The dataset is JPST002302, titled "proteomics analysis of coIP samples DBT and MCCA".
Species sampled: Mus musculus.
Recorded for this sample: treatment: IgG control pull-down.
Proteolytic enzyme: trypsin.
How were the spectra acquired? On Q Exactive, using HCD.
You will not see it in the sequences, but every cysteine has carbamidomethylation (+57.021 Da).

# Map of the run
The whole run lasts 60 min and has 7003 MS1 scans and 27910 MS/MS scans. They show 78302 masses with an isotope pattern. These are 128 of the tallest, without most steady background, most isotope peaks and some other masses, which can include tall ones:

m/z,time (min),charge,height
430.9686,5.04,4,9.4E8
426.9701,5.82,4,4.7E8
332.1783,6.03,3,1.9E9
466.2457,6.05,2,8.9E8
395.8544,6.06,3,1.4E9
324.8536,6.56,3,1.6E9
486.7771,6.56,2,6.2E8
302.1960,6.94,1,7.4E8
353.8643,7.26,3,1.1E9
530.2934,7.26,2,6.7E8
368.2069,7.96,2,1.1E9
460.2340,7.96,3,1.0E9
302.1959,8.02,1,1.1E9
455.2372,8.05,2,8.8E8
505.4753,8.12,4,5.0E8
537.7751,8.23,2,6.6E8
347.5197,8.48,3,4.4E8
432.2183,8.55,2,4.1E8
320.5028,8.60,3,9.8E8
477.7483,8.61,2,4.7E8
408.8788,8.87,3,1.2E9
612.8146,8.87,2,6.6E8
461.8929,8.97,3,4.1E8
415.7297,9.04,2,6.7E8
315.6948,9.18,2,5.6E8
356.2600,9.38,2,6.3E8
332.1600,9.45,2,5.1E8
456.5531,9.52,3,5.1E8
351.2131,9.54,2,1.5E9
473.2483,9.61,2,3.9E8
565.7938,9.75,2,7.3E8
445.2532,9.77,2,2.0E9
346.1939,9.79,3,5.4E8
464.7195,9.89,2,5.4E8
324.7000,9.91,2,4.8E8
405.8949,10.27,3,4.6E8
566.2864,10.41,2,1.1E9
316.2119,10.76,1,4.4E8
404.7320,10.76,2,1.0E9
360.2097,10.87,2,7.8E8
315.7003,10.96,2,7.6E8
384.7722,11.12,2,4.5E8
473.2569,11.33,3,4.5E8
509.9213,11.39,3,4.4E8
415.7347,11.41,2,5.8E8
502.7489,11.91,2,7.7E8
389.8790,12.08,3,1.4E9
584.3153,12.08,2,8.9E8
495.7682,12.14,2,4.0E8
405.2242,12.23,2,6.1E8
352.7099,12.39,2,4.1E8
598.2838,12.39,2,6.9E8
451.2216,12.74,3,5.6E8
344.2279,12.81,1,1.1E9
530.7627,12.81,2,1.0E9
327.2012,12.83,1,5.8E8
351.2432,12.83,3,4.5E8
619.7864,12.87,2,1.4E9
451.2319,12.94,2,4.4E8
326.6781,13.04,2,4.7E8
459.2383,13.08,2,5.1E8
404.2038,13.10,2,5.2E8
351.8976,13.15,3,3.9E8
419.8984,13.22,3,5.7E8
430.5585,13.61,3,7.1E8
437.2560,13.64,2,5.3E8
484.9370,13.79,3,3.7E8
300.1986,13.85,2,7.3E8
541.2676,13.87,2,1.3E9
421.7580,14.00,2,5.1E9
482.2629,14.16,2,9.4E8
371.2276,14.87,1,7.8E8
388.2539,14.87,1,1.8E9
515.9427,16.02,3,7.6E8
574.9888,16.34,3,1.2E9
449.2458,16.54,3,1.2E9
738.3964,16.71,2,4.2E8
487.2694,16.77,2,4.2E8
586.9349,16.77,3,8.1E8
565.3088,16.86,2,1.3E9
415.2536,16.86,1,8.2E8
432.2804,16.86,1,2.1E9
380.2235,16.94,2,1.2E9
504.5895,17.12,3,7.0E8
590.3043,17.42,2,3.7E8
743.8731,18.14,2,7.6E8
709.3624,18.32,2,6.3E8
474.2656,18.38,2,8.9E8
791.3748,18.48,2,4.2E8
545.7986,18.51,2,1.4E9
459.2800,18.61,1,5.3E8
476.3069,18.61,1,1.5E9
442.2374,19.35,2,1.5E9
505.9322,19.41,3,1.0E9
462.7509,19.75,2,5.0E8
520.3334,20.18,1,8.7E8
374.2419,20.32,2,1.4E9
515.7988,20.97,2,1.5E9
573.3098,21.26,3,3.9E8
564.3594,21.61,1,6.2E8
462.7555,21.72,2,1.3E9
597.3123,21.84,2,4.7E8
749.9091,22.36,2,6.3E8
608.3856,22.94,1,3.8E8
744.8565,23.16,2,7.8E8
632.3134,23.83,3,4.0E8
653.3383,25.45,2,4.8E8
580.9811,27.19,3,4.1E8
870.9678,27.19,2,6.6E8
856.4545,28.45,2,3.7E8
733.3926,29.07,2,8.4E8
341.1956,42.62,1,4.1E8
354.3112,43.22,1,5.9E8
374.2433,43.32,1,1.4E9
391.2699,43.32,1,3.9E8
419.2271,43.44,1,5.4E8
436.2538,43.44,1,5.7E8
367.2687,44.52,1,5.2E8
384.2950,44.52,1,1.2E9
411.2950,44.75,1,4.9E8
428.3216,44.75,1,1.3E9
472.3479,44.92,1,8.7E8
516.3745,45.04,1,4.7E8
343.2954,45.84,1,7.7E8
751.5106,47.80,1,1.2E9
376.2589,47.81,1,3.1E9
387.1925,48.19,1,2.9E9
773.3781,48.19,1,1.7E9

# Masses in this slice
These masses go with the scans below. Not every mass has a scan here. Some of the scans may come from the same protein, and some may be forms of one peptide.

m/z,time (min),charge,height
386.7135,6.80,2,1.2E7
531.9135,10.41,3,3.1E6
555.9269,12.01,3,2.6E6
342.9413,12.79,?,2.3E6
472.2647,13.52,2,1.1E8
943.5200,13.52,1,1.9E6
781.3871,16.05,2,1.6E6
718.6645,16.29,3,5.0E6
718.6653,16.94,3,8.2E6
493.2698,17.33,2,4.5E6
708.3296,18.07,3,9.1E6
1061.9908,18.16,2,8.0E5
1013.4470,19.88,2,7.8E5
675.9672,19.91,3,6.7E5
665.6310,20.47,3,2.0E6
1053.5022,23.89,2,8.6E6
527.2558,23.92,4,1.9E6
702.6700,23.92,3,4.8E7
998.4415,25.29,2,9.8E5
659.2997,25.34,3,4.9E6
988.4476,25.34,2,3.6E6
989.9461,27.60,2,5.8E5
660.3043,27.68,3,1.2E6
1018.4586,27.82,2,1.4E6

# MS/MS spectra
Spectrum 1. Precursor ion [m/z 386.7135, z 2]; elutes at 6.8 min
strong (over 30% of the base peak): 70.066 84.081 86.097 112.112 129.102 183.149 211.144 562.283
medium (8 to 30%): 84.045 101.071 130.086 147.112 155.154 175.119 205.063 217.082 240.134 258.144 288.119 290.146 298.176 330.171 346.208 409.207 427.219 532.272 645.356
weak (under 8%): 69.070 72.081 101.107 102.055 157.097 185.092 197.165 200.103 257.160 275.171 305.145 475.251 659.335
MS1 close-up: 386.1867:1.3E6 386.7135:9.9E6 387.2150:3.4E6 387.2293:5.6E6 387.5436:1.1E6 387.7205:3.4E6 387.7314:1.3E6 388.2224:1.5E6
Sequence: unknown

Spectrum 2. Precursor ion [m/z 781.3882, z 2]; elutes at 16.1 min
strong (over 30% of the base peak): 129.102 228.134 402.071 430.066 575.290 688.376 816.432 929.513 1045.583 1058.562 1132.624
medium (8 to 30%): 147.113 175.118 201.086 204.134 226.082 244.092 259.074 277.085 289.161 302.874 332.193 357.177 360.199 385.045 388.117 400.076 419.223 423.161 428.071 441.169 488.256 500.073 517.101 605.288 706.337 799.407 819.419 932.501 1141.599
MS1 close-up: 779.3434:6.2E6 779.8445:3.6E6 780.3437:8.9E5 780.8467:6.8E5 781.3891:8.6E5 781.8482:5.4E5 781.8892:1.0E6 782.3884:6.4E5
Sequence: LNEM[+15.9949]EIQLSQANR, 0.99
Labelled peaks: 175.118 y1; 226.082 int NE-18; 228.134 b2; 244.092 int NE; 259.074 int EM[+15.9949]-18; 277.085 int EM[+15.9949]; 289.161 y2; 357.177 b3; 360.199 y3; 488.256 y4; 575.290 y5; 688.376 y6; 799.407 y7-17; 816.432 y7; 929.513 y8; 1058.562 y9; 1141.599 y10-64

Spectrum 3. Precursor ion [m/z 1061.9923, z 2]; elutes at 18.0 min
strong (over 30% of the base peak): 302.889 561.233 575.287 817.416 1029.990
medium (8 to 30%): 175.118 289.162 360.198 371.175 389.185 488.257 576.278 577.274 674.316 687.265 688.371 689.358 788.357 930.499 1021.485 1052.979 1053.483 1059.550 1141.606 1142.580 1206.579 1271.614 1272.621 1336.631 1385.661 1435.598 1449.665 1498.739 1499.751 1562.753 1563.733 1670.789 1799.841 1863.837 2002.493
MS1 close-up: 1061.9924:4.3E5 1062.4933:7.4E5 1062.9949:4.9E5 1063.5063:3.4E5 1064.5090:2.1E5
Relative to scan 2, this peptide measures about 561.21 Da heavier. Recurring here: scan 2's y1, y2, y3, y4, y5 and y6.
Sequence: KMEGDLNEM[+15.9949]EIQ[+0.9840]LSQANR, 0.98
Labelled peaks: 175.118 y1; 289.162 y2; 360.198 y3; 371.175 b3-18; 389.185 b3; 488.257 y4; 561.233 b5; 575.287 y5; 674.316 b6; 688.371 y6; 788.357 b7; 817.416 y7; 930.499 y8; 1029.990 precursor-64^2; 1052.979 precursor-18^2; 1053.483 precursor-17^2; 1059.550 y9; 1142.580 y10-64; 1206.579 y10; 1271.614 y11-64; 1272.621 y11-64 M+1; 1385.661 y12-64; 1435.598 b12; 1449.665 y12; 1498.739 y13-64; 1499.751 y13-64 M+1; 1562.753 y13; 1670.789 y15-64; 1799.841 y16-64; 1863.837 y16

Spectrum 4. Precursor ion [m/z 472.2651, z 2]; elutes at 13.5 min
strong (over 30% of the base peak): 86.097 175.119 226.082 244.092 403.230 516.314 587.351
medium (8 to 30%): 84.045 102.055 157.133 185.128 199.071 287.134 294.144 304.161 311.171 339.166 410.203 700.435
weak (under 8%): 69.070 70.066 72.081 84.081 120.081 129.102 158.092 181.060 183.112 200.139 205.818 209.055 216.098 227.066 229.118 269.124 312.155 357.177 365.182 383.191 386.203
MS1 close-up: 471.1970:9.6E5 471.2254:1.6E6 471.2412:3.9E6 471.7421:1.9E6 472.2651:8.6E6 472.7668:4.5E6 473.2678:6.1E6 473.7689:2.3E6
Sequence: ENIAIVER, 0.99
Labelled peaks: 72.081 Imm-V; 84.045 Imm-E-18; 86.097 Imm-L/I; 102.055 a1; 157.133 int IA-28; 158.092 y1-17; 175.119 y1; 185.128 int IA; 216.098 a2; 226.082 b2-18; 227.066 b2-17; 229.118 int VE; 244.092 b2; 287.134 y2-17; 304.161 y2; 339.166 b3-18; 357.177 b3; 386.203 y3-17; 403.230 y3; 410.203 b4-18; 516.314 y4; 587.351 y5; 700.435 y6

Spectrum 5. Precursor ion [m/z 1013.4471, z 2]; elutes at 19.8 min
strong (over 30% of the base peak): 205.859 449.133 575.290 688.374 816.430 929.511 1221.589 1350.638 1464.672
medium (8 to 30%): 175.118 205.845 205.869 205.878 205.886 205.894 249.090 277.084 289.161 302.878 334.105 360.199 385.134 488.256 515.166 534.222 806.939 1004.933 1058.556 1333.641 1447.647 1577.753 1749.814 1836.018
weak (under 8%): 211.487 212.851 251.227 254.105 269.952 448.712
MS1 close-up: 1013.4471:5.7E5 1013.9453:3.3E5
Compared with scan 2, this peptide measures about 464.12 Da heavier. Shared peaks include that scan's y2, y3, y4, y5, y6, y7, y8 and y9.
Sequence: M[+15.9949]EGDLNEM[+31.9898]EIQLSQANR, 0.90
Labelled peaks: 175.118 y1; 249.090 a2; 277.084 b2; 289.161 y2; 334.105 b3; 360.199 y3; 385.134 b4-64; 449.133 b4; 488.256 y4; 534.222 int M[+31.9898]EIQ; 575.290 y5; 688.374 y6; 816.430 y7; 929.511 y8; 1004.933 precursor-17^2; 1058.556 y9; 1221.589 y10; 1350.638 y11; 1447.647 y12-17; 1464.672 y12; 1577.753 y13; 1749.814 y15

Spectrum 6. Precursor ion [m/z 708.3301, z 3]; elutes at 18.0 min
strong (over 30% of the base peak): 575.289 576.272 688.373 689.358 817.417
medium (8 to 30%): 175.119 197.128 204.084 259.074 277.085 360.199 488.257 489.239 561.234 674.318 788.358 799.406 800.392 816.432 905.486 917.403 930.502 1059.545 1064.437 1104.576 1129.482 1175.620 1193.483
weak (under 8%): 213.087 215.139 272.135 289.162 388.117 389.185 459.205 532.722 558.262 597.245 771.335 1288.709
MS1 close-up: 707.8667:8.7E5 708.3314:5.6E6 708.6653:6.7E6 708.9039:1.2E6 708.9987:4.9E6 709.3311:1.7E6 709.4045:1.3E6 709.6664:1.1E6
The same neutral mass as scan 3, in a different charge state and at about the same time. A modification may sit on another residue here, which would move the fragments between the two sites. Recurring here: scan 3's b6, b7, y1, y2, y3, y7, y8 and y9.
Sequence: KMEGDLNEM[+15.9949]EIQLSQ[+0.9840]ANR, 0.60 / KMEGDLNEM[+15.9949]EIQ[+0.9840]LSQANR, 0.35
Labelled peaks, taking the likeliest candidate: 175.119 y1; 259.074 int EM[+15.9949]-18; 272.135 y2-17; 277.085 int EM[+15.9949]; 289.162 y2; 360.199 y3; 389.185 b3; 459.205 b8^2; 489.239 y4; 532.722 b9^2; 558.262 y5-18; 561.234 b5; 576.272 y5; 597.245 b10^2; 674.318 b6; 689.358 y6; 771.335 b7-17; 788.358 b7; 799.406 y7-18; 800.392 y7-17; 817.417 y7; 917.403 b8; 930.502 y8; 1059.545 y9; 1064.437 b9; 1129.482 b10-64; 1193.483 b10

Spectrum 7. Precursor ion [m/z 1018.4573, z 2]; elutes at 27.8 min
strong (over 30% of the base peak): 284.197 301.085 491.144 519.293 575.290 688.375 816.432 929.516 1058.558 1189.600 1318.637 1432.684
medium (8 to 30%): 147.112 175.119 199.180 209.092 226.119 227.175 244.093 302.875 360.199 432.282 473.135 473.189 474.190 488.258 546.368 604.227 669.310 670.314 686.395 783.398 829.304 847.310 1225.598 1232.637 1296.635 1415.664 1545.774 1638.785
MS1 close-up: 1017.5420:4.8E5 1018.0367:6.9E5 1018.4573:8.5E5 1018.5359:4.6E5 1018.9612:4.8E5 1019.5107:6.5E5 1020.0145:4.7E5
Compared with scan 5, this peptide measures about 10.02 Da heavier. The peaks in common include that scan's y1, y3, y4, y5, y6, y7, y8 and y9.
Sequence: [+42.0106]-M[+15.9949]EGDLNEMEIQLSQANR, 0.70
Labelled peaks: 175.119 y1; 244.093 int NE; 301.085 b2-18; 360.199 y3; 473.135 b4-18; 488.258 y4; 491.144 b4; 575.290 y5; 604.227 b5; 688.375 y6; 816.432 y7; 829.304 b7-18; 847.310 b7; 929.516 y8; 1058.558 y9; 1189.600 y10; 1318.637 y11; 1415.664 y12-17; 1432.684 y12; 1545.774 y13

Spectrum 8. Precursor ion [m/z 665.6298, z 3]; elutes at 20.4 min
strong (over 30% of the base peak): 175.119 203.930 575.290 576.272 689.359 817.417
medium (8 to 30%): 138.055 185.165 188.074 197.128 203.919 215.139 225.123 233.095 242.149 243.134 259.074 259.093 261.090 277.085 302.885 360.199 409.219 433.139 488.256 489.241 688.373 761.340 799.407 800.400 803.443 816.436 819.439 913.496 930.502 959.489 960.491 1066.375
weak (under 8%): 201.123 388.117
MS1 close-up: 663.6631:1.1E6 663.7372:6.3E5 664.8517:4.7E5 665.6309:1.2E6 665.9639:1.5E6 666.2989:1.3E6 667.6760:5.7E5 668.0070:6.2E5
Compared with scan 3, the neutral mass is about 128.10 Da lighter. The peaks in common include that scan's y1, y3, y7 and y8. Moved by the same mass: that scan's b3 to 261.090 (b2 here), b5 to 433.139 (b4 here).
Sequence: MEGDLNEM[+15.9949]EIQLSQ[+0.9840]ANR, 0.75 / MEGDLNEM[+15.9949]EIQ[+0.9840]LSQANR, 0.10
Labelled peaks, taking the likeliest candidate: 175.119 y1; 201.123 int LS; 215.139 int EI-28; 225.123 int EI-18; 233.095 a2; 242.149 int IQ; 243.134 int EI; 259.074 int EM[+15.9949]-18; 261.090 b2; 277.085 int EM[+15.9949]; 360.199 y3; 433.139 b4; 489.241 y4; 576.272 y5; 689.359 y6; 799.407 y7-18; 817.417 y7; 930.502 y8

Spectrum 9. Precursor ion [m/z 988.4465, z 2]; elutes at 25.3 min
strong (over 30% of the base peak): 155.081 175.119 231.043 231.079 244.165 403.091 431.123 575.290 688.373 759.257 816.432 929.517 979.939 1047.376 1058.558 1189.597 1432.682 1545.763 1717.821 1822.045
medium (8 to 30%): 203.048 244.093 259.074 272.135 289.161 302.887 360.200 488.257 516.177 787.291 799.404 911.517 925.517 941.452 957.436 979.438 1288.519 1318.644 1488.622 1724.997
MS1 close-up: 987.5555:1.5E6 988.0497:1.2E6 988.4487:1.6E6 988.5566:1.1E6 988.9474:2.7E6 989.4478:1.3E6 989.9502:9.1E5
Relative to scan 5, the neutral mass is about 50.00 Da lighter. The peaks in common include scan 5's y2, y3, y4, y5, y6, y7, y8 and y9.
Sequence: M[+15.9949]E[-18.0106]GDLNEMEIQLSQANR, 0.90
Labelled peaks: 175.119 y1; 231.079 a2; 244.093 int NE; 259.074 b2; 272.135 y2-17; 289.161 y2; 360.200 y3; 431.123 b4; 488.257 y4; 575.290 y5; 688.373 y6; 787.291 b7; 799.404 y7-17; 816.432 y7; 929.517 y8; 979.438 precursor-18^2; 979.939 precursor-17^2; 1047.376 b9; 1058.558 y9; 1189.597 y10; 1288.519 b11; 1318.644 y11; 1432.682 y12; 1488.622 b13; 1545.763 y13; 1717.821 y15

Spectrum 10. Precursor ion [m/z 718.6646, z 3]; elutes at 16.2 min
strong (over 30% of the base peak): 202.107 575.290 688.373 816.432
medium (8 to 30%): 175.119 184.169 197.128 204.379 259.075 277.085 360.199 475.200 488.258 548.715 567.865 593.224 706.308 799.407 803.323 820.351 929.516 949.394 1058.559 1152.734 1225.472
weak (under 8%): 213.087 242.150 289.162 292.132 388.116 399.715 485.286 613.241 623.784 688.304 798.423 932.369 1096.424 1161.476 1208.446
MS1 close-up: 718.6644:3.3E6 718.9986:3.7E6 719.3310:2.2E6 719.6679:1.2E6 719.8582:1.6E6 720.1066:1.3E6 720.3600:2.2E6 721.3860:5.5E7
Against scan 5, this peptide measures about 128.09 Da heavier. Recurring here: scan 5's y2, y3, y4, y5, y6, y7, y8 and y9.
Sequence: KM[+31.9898]EGDLNEM[+15.9949]EIQLSQANR, 0.90
Labelled peaks: 175.119 y1; 242.150 int IQ; 259.075 int EM[+15.9949]-18; 277.085 int EM[+15.9949]; 289.162 y2; 292.132 b2; 360.199 y3; 399.715 y7-18^2; 475.200 b8^2; 488.258 y4; 548.715 b9^2; 575.290 y5; 593.224 b5; 613.241 b10^2; 688.373 y6; 706.308 b6; 798.423 y7-18; 799.407 y7-17; 803.323 b7-17; 816.432 y7; 820.351 b7; 929.516 y8; 932.369 b8-17; 949.394 b8; 1058.559 y9; 1096.424 b9; 1161.476 b10-64; 1208.446 b10-17; 1225.472 b10

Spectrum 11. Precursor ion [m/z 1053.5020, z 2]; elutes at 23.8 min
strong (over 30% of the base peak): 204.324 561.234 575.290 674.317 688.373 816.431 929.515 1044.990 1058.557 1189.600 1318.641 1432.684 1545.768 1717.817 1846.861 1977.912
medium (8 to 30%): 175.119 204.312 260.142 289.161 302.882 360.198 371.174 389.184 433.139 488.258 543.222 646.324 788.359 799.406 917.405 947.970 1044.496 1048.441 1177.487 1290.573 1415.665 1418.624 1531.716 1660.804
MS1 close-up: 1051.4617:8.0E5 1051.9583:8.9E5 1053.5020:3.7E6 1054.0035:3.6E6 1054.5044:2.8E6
Against scan 3, this peptide measures about 16.98 Da lighter. The peaks in common include scan 3's b6, b7, y1, y2, y3, y4, y5 and y6. Shifted by that mass: that scan's b12 to 1418.624, y10 to 1189.600, y12 to 1432.684, y13 to 1545.768, y16 to 1846.861.
Sequence: KMEGDLNEMEIQLSQANR, 0.99
Labelled peaks: 175.119 y1; 260.142 b2; 289.161 y2; 360.198 y3; 371.174 b3-18; 389.184 b3; 433.139 int MEGD; 488.258 y4; 543.222 b5-18; 561.234 b5; 575.290 y5; 646.324 a6; 674.317 b6; 688.373 y6; 788.359 b7; 799.406 y7-17; 816.431 y7; 917.405 b8; 929.515 y8; 1044.496 precursor-18^2; 1044.990 precursor-17^2; 1048.441 b9; 1058.557 y9; 1177.487 b10; 1189.600 y10; 1290.573 b11; 1318.641 y11; 1415.665 y12-17; 1418.624 b12; 1432.684 y12; 1531.716 b13; 1545.768 y13; 1660.804 y14; 1717.817 y15; 1846.861 y16; 1977.912 y17

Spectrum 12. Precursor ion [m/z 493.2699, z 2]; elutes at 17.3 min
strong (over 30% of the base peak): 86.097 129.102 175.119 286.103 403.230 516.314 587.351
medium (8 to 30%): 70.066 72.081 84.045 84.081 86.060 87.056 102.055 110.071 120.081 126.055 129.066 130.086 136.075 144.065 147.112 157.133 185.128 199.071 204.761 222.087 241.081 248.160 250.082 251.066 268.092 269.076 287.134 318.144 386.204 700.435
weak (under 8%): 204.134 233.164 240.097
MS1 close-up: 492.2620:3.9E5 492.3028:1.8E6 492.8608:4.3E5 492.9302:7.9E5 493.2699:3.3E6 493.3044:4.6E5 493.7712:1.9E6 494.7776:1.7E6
Relative to scan 4, the neutral mass is about 42.01 Da heavier. Shared peaks include scan 4's y1, y3, y4, y5 and y6. Moved by the same mass: that scan's b2 to 286.103.
Sequence: [+42.0106]-ENIAIVER, 0.85
Labelled peaks: 72.081 Imm-V; 84.045 Imm-E-18; 86.097 Imm-L/I; 87.056 Imm-N; 102.055 Imm-E; 144.065 a1; 157.133 int IA-28; 175.119 y1; 185.128 int IA; 268.092 b2-18; 269.076 b2-17; 286.103 b2; 287.134 y2-17; 386.204 y3-17; 403.230 y3; 516.314 y4; 587.351 y5; 700.435 y6

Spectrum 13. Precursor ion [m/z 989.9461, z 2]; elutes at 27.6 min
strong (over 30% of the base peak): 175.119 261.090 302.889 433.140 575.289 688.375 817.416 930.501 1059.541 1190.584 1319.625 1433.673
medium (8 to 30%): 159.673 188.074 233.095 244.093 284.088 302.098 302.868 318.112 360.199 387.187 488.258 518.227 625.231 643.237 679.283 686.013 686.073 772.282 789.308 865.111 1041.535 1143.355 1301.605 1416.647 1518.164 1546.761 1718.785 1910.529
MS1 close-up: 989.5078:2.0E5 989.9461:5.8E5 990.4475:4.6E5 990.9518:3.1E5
Relative to scan 11, the neutral mass is about 127.11 Da lighter. Shared peaks include scan 11's y1, y3, y4, y5 and y6.
Sequence: MEGDLNEMEIQ[+0.9840]LSQANR, 0.99
Labelled peaks: 175.119 y1; 233.095 a2; 244.093 int NE; 261.090 b2; 284.088 int EGD-18; 302.098 int EGD; 318.112 b3; 360.199 y3; 433.140 b4; 488.258 y4; 575.289 y5; 643.237 b6-17; 688.375 y6; 772.282 b7-17; 789.308 b7; 817.416 y7; 930.501 y8; 1041.535 y9-18; 1059.541 y9; 1190.584 y10; 1301.605 y11-18; 1319.625 y11; 1416.647 y12-17; 1433.673 y12; 1546.761 y13

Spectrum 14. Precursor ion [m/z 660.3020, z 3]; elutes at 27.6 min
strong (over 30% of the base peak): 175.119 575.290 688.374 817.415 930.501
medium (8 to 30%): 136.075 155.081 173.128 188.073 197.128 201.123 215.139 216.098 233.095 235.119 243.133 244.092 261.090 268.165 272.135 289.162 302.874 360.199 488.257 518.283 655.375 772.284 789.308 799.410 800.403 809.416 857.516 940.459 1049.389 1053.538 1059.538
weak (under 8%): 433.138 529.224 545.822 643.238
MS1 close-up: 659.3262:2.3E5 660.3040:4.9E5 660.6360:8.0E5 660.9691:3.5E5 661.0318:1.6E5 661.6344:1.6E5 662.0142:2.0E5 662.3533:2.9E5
Same neutral mass as scan 13, at another charge and at about the same time. Shared peaks include that scan's y1, y3, y4, y5, y6, y7, y8 and y9.
Sequence: MEGDLNEMEIQ[+0.9840]LSQANR, 0.99
Labelled peaks: 173.128 int LS-28; 175.119 y1; 201.123 int LS; 215.139 int EI-28; 216.098 int SQ; 233.095 a2; 243.133 int EI; 244.092 int NE; 261.090 b2; 272.135 y2-17; 289.162 y2; 360.199 y3; 433.138 b4; 488.257 y4; 575.290 y5; 643.238 b6-17; 688.374 y6; 772.284 b7-17; 789.308 b7; 799.410 y7-18; 817.415 y7; 930.501 y8; 1049.389 b9; 1059.538 y9

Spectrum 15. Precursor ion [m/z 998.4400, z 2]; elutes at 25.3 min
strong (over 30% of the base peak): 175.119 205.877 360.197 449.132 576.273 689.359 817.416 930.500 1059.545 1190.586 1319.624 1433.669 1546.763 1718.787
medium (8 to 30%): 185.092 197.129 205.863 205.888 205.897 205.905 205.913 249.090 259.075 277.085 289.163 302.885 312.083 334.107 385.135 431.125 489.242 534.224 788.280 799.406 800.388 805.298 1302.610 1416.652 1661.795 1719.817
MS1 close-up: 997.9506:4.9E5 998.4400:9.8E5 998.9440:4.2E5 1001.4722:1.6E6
Sequence: M[+15.9949]EGDLNEMEIQLSQ[+0.9840]ANR via the M+1 peak, 0.90
Labelled peaks: 175.119 y1; 249.090 a2; 259.075 b2-18; 277.085 b2; 289.163 y2; 334.107 b3; 360.197 y3; 385.135 b4-64; 431.125 b4-18; 449.132 b4; 489.242 y4; 576.273 y5; 689.359 y6; 788.280 b7-17; 799.406 y7-18; 800.388 y7-17; 805.298 b7; 817.416 y7; 930.500 y8; 1059.545 y9; 1190.586 y10; 1302.610 y11-17; 1319.624 y11; 1416.652 y12-17; 1433.669 y12; 1546.763 y13; 1661.795 y14; 1718.787 y15

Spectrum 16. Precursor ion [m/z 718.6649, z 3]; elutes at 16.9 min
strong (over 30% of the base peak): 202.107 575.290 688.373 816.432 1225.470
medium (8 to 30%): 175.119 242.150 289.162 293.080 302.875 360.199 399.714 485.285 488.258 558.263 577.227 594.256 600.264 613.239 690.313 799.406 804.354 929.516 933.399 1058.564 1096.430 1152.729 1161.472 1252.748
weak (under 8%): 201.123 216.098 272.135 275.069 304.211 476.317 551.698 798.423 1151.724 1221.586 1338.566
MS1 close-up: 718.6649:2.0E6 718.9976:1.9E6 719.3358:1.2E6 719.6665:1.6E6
The same precursor as scan 10. A modification may sit on another residue here, which would move the fragments between the two sites. The peaks in common include that scan's y2, y3, y4, y5, y6, y7, y8 and y9.
Sequence: KM[+15.9949]EGDLNEM[+31.9898]EIQLSQANR, 0.90
Labelled peaks: 175.119 y1; 201.123 int LS; 216.098 int SQ; 242.150 int IQ; 272.135 y2-17; 275.069 int EM[+31.9898]-18; 289.162 y2; 293.080 int EM[+31.9898]; 360.199 y3; 399.714 y7-18^2; 488.258 y4; 558.263 y5-17; 575.290 y5; 577.227 b5; 613.239 b10^2; 688.373 y6; 690.313 b6; 798.423 y7-18; 799.406 y7-17; 804.354 b7; 816.432 y7; 929.516 y8; 933.399 b8; 1058.564 y9; 1096.430 b9; 1161.472 b10-64; 1221.586 y10; 1225.470 b10; 1338.566 b11

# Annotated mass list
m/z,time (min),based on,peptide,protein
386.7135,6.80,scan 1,not assigned,-
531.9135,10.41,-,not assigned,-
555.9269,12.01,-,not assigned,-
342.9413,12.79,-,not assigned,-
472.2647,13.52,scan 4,ENIAIVER,Myh6 (or a close relative)
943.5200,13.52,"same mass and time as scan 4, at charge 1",ENIAIVER,Myh6 (or a close relative)
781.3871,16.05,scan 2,LNEM[+15.9949]EIQLSQANR,Myh6
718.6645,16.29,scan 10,KM[+31.9898]EGDLNEM[+15.9949]EIQLSQANR,Myh6
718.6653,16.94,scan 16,KM[+15.9949]EGDLNEM[+31.9898]EIQLSQANR,Myh6
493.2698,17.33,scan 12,[+42.0106]-ENIAIVER,Myh6 (or a close relative)
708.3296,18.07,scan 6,KMEGDLNEM[+15.9949]EIQLSQ[+0.9840]ANR (site uncertain),Myh6
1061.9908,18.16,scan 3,KMEGDLNEM[+15.9949]EIQ[+0.9840]LSQANR,Myh6
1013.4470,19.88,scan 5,M[+15.9949]EGDLNEM[+31.9898]EIQLSQANR,Myh6
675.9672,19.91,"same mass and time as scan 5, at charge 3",M[+15.9949]EGDLNEM[+31.9898]EIQLSQANR,Myh6
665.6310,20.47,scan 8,MEGDLNEM[+15.9949]EIQLSQ[+0.9840]ANR (site uncertain),Myh6
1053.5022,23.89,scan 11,KMEGDLNEMEIQLSQANR,Myh6
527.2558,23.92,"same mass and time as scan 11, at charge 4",KMEGDLNEMEIQLSQANR,Myh6
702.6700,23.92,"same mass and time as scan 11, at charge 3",KMEGDLNEMEIQLSQANR,Myh6
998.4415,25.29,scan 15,M[+15.9949]EGDLNEMEIQLSQ[+0.9840]ANR via the M+1 peak,Myh6
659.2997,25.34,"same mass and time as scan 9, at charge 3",M[+15.9949]E[-18.0106]GDLNEMEIQLSQANR,Myh6
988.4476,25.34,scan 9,M[+15.9949]E[-18.0106]GDLNEMEIQLSQANR,Myh6
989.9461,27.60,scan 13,MEGDLNEMEIQ[+0.9840]LSQANR,Myh6
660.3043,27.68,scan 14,MEGDLNEMEIQ[+0.9840]LSQANR,Myh6
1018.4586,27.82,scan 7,[+42.0106]-M[+15.9949]EGDLNEMEIQLSQANR (uncertain),"Myh6, if the peptide is right"

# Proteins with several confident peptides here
- Scans 2, 3, 4, 5, 6, 8, 9, 10, 11, 12, 13, 14, 15 and 16: 4 peptides of Myosin-6 (Myh6, Q02566). These scans cover residues 1619-1636 and 1671-1678 of its 1938 residues. 1 of the peptides could also come from a close relative. Scan 7 may belong here too.